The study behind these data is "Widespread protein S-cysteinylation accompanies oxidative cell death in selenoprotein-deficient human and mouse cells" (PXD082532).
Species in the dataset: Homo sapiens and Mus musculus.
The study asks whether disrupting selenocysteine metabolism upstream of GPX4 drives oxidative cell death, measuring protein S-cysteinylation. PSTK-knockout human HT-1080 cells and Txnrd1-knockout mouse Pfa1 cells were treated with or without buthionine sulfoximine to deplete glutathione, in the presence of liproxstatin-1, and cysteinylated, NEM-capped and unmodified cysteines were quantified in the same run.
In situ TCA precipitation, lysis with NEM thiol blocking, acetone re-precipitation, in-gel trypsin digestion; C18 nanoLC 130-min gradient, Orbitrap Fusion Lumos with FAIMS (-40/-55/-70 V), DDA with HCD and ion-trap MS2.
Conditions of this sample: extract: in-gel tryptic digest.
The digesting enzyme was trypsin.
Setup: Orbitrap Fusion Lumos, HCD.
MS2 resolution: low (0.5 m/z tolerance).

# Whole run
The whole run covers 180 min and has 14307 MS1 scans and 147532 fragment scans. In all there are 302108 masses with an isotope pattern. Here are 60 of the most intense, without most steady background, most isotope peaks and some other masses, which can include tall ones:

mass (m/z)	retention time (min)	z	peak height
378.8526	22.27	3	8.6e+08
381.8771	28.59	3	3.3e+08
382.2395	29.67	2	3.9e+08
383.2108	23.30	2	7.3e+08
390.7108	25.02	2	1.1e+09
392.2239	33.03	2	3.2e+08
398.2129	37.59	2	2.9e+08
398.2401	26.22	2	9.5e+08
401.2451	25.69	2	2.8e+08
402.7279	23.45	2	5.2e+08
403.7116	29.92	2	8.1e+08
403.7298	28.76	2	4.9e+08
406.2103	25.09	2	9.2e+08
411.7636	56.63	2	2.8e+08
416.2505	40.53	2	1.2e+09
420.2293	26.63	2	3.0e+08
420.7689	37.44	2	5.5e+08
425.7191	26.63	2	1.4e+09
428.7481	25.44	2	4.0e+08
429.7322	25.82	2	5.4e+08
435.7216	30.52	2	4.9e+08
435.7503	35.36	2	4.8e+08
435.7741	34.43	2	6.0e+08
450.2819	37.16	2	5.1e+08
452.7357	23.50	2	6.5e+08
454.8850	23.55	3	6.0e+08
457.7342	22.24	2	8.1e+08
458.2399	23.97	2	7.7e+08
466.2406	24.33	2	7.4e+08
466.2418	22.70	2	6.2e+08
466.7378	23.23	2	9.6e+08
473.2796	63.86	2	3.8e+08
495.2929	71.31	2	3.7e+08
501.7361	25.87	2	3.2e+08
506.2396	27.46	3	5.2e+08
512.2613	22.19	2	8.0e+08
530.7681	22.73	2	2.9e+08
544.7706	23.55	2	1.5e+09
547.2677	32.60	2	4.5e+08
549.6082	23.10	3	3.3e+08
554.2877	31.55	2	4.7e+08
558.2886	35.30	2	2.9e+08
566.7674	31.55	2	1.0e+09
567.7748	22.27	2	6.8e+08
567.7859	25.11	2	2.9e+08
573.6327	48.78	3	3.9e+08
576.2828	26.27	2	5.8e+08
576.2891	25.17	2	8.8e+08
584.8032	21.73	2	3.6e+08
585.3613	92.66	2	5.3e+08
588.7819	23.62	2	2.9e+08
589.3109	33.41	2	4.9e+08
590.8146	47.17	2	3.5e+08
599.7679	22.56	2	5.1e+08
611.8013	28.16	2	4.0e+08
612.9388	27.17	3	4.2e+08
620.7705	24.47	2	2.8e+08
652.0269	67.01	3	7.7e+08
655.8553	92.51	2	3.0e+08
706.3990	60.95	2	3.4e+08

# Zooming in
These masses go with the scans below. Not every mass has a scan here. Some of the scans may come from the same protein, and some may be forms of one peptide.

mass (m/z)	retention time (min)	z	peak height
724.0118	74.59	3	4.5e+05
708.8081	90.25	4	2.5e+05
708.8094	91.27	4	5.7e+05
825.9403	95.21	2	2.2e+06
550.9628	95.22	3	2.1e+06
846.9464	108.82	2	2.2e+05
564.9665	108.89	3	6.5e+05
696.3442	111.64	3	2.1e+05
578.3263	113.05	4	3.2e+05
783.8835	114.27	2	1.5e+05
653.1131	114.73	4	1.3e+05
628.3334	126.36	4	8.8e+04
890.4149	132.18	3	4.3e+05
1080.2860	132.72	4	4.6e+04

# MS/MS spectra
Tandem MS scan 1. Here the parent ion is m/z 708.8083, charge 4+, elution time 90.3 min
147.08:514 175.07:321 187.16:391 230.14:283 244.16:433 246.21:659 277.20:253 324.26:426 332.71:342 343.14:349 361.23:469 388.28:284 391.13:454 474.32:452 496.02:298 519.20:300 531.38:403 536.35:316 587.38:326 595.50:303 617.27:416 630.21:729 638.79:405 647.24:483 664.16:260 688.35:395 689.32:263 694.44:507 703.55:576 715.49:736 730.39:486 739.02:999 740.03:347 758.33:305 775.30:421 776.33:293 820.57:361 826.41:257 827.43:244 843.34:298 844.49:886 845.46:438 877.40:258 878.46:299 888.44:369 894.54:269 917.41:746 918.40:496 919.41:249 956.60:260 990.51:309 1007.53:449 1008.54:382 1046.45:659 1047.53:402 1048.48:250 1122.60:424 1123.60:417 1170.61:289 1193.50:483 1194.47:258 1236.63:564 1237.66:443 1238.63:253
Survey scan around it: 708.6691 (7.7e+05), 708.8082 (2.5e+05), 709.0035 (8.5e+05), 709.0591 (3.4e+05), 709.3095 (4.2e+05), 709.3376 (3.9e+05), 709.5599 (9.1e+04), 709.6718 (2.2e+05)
Suggested sequence: FPHHDNELAQSEAYFENDC[+125.0477]WVR 0.99
Source protein: Cysteine--tRNA ligase, cytoplasmic (CARS1, P49589, Homo sapiens)
Fragment assignments: y1 = 175.07, b8^2 = 496.02, b4 = 519.20, b9^2 = 531.38, b10^2 = 595.50, b11^2 = 638.79, y4 = 688.35, b12^2 = 703.55, b13^2 = 739.02, b14^2 = 820.57, b7 = 877.40, y6 = 917.41, y6 iso1 = 918.40, b8 = 990.51, y7 = 1046.45, y7 iso1 = 1047.53, y8 = 1193.50, y8 iso1 = 1194.47

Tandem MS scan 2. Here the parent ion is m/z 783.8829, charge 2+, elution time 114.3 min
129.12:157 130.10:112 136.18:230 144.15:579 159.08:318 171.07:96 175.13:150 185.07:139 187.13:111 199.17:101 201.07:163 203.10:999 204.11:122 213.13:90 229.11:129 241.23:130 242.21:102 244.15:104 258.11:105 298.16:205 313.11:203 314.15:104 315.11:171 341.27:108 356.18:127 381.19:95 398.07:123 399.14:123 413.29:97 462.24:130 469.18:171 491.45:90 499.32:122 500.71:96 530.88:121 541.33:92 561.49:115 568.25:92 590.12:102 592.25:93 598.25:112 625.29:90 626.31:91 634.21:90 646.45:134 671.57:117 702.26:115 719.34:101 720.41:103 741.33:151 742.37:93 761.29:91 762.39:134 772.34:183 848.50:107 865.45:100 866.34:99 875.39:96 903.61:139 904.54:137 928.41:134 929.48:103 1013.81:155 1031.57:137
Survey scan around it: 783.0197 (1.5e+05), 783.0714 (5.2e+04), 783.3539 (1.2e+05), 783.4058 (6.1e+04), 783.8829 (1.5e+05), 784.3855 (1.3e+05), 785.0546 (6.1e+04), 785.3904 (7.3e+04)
Suggested sequence: ALQDAFSGLFWQPS 0.60
Source protein: CDK-activating kinase assembly factor MAT1 (MNAT1, P51948, Homo sapiens), if the peptide is right
Fragment assignments: imm. W = 159.08, b2 = 185.07, y2 = 203.10, b3 = 313.11, b5 = 499.32, b6 = 646.45, b8-H2O = 772.34

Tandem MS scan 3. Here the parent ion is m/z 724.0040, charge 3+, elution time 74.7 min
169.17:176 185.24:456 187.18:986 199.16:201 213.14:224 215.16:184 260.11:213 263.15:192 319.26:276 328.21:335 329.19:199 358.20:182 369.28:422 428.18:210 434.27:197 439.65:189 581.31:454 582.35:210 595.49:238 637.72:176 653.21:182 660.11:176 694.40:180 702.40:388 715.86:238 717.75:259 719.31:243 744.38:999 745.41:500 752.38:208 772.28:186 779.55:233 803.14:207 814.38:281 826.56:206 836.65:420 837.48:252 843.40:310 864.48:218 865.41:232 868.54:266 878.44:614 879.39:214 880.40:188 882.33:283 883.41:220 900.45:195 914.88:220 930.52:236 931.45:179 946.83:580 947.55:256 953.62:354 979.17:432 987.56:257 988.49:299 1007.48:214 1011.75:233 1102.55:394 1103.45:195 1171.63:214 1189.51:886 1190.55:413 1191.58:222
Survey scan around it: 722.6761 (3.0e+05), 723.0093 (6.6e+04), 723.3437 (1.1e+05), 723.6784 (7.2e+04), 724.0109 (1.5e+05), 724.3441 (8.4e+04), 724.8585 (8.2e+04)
Suggested sequence: IVDNGYGYVSN[+0.9840]GSVYFDTAK 0.95
Source protein: Cysteine--tRNA ligase, cytoplasmic (CARS1, P49589, Homo sapiens)
Fragment assignments: a2 = 185.24, b2 = 213.14, y3 = 319.26, b3 = 328.21, y4 = 434.27, y5 = 581.31, y5 iso1 = 582.35, y11^2 = 595.49, b7 = 719.31, y6 = 744.38, y6 iso1 = 745.41, y15^2 = 836.65, y7 = 843.40, b8 = 882.33, y8 = 930.52, y8 iso1 = 931.45, y18^2 = 979.17, y9 = 987.56, y10 = 1102.55, y10 iso1 = 1103.45, y11 = 1189.51, y11 iso1 = 1190.55

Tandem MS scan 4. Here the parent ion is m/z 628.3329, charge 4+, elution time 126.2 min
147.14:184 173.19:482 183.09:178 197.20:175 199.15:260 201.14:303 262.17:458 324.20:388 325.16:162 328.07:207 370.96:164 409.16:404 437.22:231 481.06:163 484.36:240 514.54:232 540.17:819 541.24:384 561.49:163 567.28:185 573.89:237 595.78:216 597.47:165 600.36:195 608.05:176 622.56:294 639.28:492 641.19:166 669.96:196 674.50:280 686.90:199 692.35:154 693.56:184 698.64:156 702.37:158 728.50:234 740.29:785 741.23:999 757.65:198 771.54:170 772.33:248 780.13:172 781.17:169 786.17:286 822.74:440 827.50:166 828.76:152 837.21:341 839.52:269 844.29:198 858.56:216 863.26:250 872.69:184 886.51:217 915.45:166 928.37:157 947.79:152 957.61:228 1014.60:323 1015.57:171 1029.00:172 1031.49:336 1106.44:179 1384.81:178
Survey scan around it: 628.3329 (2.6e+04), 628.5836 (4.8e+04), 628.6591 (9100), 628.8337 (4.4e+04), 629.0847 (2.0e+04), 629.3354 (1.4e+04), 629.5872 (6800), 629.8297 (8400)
Suggested sequence: IPILYGEVEKLEESAVTVMFDK 0.99
Source protein: Methionine adenosyltransferase 2 subunit beta (MAT2B, Q9NZL9, Homo sapiens)
Fragment assignments: y1 = 147.14, a2 = 183.09, y2 = 262.17, b3 = 324.20, y3 = 409.16, b4 = 437.22, y4 = 540.17, y4 iso1 = 541.24, b5 = 600.36, y5 = 639.28, y6 = 740.29, b13^2 = 757.65, b15-H2O^2 = 827.50, y7 = 839.52, y15^2 = 863.26, b9 = 1014.60, b9 iso1 = 1015.57, b12 = 1384.81

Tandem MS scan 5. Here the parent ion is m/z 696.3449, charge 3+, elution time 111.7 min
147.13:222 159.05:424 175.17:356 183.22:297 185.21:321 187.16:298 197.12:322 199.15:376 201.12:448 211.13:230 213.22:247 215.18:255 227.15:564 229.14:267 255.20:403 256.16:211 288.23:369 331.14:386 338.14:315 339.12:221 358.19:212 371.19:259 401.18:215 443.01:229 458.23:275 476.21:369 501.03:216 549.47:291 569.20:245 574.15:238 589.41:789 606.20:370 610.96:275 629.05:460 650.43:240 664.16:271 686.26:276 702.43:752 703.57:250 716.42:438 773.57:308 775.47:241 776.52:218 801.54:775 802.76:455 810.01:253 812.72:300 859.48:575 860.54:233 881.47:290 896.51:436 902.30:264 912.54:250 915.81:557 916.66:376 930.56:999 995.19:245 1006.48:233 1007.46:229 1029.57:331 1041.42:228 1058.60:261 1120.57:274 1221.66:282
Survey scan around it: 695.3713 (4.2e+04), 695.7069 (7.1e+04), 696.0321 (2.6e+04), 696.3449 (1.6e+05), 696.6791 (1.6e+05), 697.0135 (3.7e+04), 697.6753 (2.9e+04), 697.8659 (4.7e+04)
Suggested sequence: LTGEEVNSC[+125.0477]VEVLLEEAK 0.99
Source protein: Cysteine--tRNA ligase, cytoplasmic (CARS1, P49589, Homo sapiens)
Fragment assignments: y1 = 147.13, a2 = 187.16, b2-H2O = 197.12, y2-NH3 or b4^2 = 201.12, b2 = 215.18, b4 = 401.18, y4-H2O = 458.23, y4 = 476.21, y5 = 589.41, y6 = 702.43, y6 iso1 = 703.57, y7 = 801.54, y8-H2O = 912.54, y8 = 930.56, y9 = 1029.57, b9-NH3 = 1041.42, b9 = 1058.60

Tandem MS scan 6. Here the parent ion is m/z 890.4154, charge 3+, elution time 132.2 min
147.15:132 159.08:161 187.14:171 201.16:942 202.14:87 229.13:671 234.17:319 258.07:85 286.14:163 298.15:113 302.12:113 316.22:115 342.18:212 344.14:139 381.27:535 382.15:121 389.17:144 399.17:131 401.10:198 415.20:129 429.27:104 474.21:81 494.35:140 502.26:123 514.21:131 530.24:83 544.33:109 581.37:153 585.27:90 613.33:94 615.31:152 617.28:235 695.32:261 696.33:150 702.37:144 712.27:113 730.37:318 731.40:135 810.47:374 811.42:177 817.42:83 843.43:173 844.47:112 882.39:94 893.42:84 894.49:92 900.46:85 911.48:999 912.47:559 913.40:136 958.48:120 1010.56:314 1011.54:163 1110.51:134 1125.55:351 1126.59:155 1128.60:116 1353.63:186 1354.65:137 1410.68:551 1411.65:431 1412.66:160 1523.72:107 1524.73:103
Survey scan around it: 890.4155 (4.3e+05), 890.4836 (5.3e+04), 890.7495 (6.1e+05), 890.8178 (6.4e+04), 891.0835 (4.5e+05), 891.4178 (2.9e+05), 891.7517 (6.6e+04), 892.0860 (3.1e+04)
Suggested sequence: DLLSDWLDSTLGC[+125.0477]DVTDNSIFSK 0.99
Source protein: Cysteine--tRNA ligase, cytoplasmic (CARS1, P49589, Homo sapiens)
Fragment assignments: y1 = 147.15, imm. W = 159.08, a2 = 201.16, b2 = 229.13, y2 = 234.17, b3 = 342.18, y3 = 381.27, y3 iso1 = 382.15, b4 = 429.27, y4 = 494.35, b5 = 544.33, y5 = 581.37, y6 = 695.32, y6 iso1 = 696.33, a6 = 702.37, b6-H2O = 712.27, b6 = 730.37, b6 iso1 = 731.40, y7 = 810.47, y7 iso1 = 811.42, b7 = 843.43, b7 iso1 = 844.47, y8-H2O = 893.42, y8-NH3 = 894.49, y8 = 911.48, y8 iso1 = 912.47, b8 = 958.48, y9 = 1010.56, y9 iso1 = 1011.54, y10 = 1125.55, y10 iso1 = 1126.59, b10-H2O = 1128.60, y11 = 1353.63, y11 iso1 = 1354.65, y12 = 1410.68, y12 iso1 = 1411.65, y13 = 1523.72, y13 iso1 = 1524.73

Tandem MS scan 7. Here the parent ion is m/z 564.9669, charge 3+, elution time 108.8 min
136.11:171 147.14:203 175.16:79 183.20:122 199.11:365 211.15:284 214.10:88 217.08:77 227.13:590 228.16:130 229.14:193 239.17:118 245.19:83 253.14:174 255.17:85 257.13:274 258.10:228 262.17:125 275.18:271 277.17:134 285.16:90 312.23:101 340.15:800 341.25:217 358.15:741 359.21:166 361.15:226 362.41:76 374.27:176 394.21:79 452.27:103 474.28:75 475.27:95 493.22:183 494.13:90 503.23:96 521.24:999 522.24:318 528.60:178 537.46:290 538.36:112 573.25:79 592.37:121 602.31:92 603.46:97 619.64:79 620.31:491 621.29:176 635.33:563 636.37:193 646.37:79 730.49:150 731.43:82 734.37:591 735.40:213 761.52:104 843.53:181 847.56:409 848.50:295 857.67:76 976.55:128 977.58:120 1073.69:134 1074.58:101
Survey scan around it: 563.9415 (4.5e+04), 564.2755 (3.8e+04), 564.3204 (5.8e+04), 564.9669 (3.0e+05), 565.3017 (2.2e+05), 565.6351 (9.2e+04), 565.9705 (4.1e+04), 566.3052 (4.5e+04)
Suggested sequence: [+42.0106]-VSEYVPEIVNFVQK 0.85
Source protein: Cysteine--tRNA ligase, cytoplasmic (CARS1, P49589, Homo sapiens)
Fragment assignments: imm. Y = 136.11, y1 = 147.14, b2-H2O = 211.15, b2 = 229.14, y2-H2O = 257.13, y2 = 275.18, b3-H2O = 340.15, b3 = 358.15, b3 iso1 = 359.21, y3 = 374.27, a4 = 493.22, b4-H2O or y4-H2O = 503.23, b4 or y4 = 521.24, y9^2 = 537.46, b5-H2O = 602.31, b5 = 620.31, b5 iso1 = 621.29, y5 = 635.33, y5 iso1 = 636.37, y6 = 734.37, y6 iso1 = 735.40, y7 = 847.56, y8 = 976.55, y9 = 1073.69, y9 iso1 = 1074.58

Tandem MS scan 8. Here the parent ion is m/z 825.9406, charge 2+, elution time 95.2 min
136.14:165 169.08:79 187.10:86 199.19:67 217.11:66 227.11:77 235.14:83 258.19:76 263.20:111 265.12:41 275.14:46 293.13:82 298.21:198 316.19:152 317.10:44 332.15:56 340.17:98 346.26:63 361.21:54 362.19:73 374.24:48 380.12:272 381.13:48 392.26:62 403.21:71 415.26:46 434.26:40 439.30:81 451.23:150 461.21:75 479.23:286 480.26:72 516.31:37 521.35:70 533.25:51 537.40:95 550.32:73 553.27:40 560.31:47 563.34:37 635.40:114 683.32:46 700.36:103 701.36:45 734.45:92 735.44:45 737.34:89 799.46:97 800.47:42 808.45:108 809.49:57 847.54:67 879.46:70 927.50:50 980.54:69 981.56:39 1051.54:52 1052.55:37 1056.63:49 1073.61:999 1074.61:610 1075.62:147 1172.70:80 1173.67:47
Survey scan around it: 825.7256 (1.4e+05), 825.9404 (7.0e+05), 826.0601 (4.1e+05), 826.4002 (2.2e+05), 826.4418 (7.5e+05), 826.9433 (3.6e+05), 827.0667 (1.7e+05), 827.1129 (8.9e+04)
Relative to scan 7, this peptide measures about 42.01 Da lighter. The peaks in common include that scan's y2, y3, y5, y6, y7, y9 and y9^2. Moved by the same mass: that scan's b2 to 187.10, b3 to 316.19.
Suggested sequence: VSEYVPEIVNFVQK 0.99
Source protein: Cysteine--tRNA ligase, cytoplasmic (CARS1, P49589, Homo sapiens)
Fragment assignments: imm. Y = 136.14, b2-H2O = 169.08, b2 = 187.10, y2-NH3 = 258.19, y2 = 275.14, b3-H2O = 298.21, b3 = 316.19, y3 = 374.24, a4 = 451.23, b4-H2O = 461.21, b4 = 479.23, b4 iso1 = 480.26, y4 = 521.35, y9^2 = 537.40, a5 = 550.32, b5-H2O = 560.31, y5 = 635.40, y6 = 734.45, y6 iso1 = 735.44, y7 = 847.54, y9-NH3 = 1056.63, y9 = 1073.61, y9 iso1 = 1074.61, y10 = 1172.70, y10 iso1 = 1173.67

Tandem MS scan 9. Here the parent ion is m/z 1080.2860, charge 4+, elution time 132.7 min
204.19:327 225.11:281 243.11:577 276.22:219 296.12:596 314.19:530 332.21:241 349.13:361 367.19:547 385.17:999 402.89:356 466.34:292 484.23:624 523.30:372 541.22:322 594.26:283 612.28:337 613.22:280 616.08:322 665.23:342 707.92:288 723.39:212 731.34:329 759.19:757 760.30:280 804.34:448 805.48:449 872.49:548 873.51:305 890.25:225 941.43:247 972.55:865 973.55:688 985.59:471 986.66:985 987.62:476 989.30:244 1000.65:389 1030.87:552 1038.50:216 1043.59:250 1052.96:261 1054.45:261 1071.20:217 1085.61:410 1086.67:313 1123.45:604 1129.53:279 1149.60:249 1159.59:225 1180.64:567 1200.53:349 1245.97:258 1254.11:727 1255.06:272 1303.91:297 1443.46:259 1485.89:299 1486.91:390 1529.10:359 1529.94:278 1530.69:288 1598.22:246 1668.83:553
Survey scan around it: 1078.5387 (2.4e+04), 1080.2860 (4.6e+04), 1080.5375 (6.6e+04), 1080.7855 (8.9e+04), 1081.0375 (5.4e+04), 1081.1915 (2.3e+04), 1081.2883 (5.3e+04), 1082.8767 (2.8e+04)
Suggested sequence: [+42.0106]-EAAAVGAFLIYISSDYVFDGTNPPYREEDIPAPLNLYGK 0.85
Source protein: Methionine adenosyltransferase 2 subunit beta (MAT2B, Q9NZL9, Homo sapiens)
Fragment assignments: y2 = 204.19, b2-H2O = 225.11, b2 = 243.11, b3-H2O = 296.12, b3 = 314.19, y3-H2O = 349.13, y3 = 367.19, b4 = 385.17, y7^2 = 402.89, b5 = 484.23, b6 = 541.22, y5 or b7-H2O = 594.26, b7 = 612.28, y7 = 804.34, b9 = 872.49, b9 iso1 = 873.51, y9 = 972.55, y9 iso1 = 973.55, b10 = 985.59, y17^2 = 986.66, b19^2 = 1038.50, y18^2 = 1043.59, y10 = 1085.61, y10 iso1 = 1086.67, y30^3 = 1149.60, y11 = 1200.53, y22^2 = 1254.11, y26^2 = 1485.89, y27^2 = 1529.10

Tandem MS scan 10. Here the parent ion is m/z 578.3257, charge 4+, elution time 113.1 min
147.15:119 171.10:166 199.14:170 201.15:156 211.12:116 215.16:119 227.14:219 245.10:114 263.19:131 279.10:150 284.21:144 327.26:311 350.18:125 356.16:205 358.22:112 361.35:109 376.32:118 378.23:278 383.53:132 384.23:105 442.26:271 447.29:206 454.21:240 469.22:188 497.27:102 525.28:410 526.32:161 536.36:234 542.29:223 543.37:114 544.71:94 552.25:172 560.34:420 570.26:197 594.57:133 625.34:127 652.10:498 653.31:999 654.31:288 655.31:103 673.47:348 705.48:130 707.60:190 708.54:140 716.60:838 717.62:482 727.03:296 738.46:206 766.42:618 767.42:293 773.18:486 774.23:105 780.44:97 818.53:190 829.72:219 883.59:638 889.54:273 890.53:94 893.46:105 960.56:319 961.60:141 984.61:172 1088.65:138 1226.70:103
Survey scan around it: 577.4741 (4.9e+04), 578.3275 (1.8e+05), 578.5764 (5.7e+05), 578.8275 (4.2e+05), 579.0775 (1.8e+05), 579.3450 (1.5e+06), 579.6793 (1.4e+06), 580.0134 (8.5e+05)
Suggested sequence: RPEAAQLLEDVQAALKPFSVK 0.99
Source protein: Cysteine--tRNA ligase, cytoplasmic (CARS1, P49589, Homo sapiens)
Fragment assignments: y1 = 147.15, b5^2 = 263.19, b6^2 = 327.26, b4 = 454.21, a5 = 497.27, b5 = 525.28, b5 iso1 = 526.32, y10^2 = 544.71, y11^2 = 594.57, a6 = 625.34, y12^2 = 652.10, b6 = 653.31, b6 iso1 = 654.31, y6 = 705.48, y13^2 = 716.60, b7 = 766.42, b7 iso1 = 767.42, y14^2 = 773.18, y7 = 818.53, y15^2 = 829.72, y8 = 889.54, y8 iso1 = 890.53, y16^2 = 893.46, y9 = 960.56, y9 iso1 = 961.60, y10 = 1088.65

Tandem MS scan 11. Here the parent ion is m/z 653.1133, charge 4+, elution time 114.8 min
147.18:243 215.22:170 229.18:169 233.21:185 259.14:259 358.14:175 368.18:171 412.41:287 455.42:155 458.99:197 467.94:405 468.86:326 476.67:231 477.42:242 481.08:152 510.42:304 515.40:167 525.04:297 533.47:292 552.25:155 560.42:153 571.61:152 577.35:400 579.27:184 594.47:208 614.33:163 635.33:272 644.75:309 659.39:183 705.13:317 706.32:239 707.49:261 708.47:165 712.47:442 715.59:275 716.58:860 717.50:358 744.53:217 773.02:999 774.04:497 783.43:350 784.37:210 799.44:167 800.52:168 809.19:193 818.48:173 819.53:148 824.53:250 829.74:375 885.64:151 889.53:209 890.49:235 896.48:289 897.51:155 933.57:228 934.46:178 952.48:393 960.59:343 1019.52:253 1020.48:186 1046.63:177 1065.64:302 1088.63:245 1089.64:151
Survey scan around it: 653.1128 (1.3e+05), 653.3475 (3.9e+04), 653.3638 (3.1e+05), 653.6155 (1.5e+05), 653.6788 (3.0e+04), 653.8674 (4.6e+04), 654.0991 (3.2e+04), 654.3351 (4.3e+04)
Suggested sequence: EK[+42.0106]RPEAAQLLEDVQAALKPFSVK 0.20; or [+42.0106]-EKRPEAAQLLEDVQAALKPFSVK 0.05
Source protein: Cysteine--tRNA ligase, cytoplasmic (CARS1, P49589, Homo sapiens), if the peptide is right
Fragment assignments under the best match: y1 = 147.18, b8^2 = 476.67, b9^2 = 533.47, y5 = 577.35, y11^2 = 594.47, y13-H2O^2 = 707.49, y13^2 = 716.58, y14^2 = 773.02, y7-H2O = 800.52, y7 = 818.48, b7 = 824.53, y15^2 = 829.74, y8 = 889.53, b16^2 = 896.48, b8 = 952.48, y9 = 960.59, b19^2 or b9 = 1065.64, y10 = 1088.63, y10 iso1 = 1089.64

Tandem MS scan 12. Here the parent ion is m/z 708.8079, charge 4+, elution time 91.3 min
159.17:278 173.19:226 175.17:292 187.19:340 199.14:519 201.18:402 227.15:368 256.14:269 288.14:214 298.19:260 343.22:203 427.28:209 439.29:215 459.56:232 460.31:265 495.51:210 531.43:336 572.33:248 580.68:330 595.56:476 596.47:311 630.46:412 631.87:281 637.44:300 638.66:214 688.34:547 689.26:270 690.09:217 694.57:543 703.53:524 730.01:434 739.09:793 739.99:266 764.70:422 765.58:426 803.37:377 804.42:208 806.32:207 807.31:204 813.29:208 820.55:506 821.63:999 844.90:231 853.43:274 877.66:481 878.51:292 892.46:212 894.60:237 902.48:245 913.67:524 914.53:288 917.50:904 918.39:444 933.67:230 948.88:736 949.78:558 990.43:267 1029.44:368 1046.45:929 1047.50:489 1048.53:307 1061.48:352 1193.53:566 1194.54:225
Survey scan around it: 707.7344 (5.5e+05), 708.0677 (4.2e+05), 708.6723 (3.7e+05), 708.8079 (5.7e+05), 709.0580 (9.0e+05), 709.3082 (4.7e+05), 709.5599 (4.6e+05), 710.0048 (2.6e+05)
The same precursor as scan 1. Recurring here: that scan's b12^2, b13^2, b14^2, y1, y4, y6, y7 and y8.
Suggested sequence: FPHHDNELAQSEAYFENDC[+125.0477]WVR 0.99
Source protein: Cysteine--tRNA ligase, cytoplasmic (CARS1, P49589, Homo sapiens)
Fragment assignments: imm. W = 159.17, y1 = 175.17, b2-H2O = 227.15, y2-H2O = 256.14, b7^2 = 439.29, y3 = 460.31, b9^2 = 531.43, b10^2 = 595.56, y4 = 688.34, y4 iso1 = 689.26, b12^2 = 703.53, b13^2 = 739.09, y5 = 803.37, y5 iso1 = 804.42, b14^2 = 820.55, y6 = 917.50, y6 iso1 = 918.39, b8 = 990.43, y7 = 1046.45, y7 iso1 = 1047.50, b9 = 1061.48, y8 = 1193.53, y8 iso1 = 1194.54

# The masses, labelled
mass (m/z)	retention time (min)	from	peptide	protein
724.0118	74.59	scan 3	IVDNGYGYVSN[+0.9840]GSVYFDTAK	CARS1
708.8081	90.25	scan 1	FPHHDNELAQSEAYFENDC[+125.0477]WVR	CARS1
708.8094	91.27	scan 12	FPHHDNELAQSEAYFENDC[+125.0477]WVR	CARS1
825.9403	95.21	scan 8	VSEYVPEIVNFVQK	CARS1
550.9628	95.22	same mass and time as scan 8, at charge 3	VSEYVPEIVNFVQK	CARS1
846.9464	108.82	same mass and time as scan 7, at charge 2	[+42.0106]-VSEYVPEIVNFVQK	CARS1
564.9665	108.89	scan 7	[+42.0106]-VSEYVPEIVNFVQK	CARS1
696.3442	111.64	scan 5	LTGEEVNSC[+125.0477]VEVLLEEAK	CARS1
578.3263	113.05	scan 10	RPEAAQLLEDVQAALKPFSVK	CARS1
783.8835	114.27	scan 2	ALQDAFSGLFWQPS (uncertain)	MNAT1, if the peptide is right
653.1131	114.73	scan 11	EK[+42.0106]RPEAAQLLEDVQAALKPFSVK (only a guess)	CARS1, if the peptide is right
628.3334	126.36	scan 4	IPILYGEVEKLEESAVTVMFDK	MAT2B
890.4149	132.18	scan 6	DLLSDWLDSTLGC[+125.0477]DVTDNSIFSK	CARS1
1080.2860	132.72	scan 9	[+42.0106]-EAAAVGAFLIYISSDYVFDGTNPPYREEDIPAPLNLYGK	MAT2B

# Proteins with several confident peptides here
- Scans 1, 3, 5, 6, 7, 8, 10 and 12: 6 peptides of Cysteine--tRNA ligase, cytoplasmic (CARS1, P49589, Homo sapiens). These scans cover residues 119-139, 174-214, 241-274 and 371-392 of its 748 residues. Scan 11 may belong here too.
- Scans 4 and 9: 2 peptides of Methionine adenosyltransferase 2 subunit beta (MAT2B, Q9NZL9, Homo sapiens). These scans cover residues 123-161 and 182-203 of its 334 residues.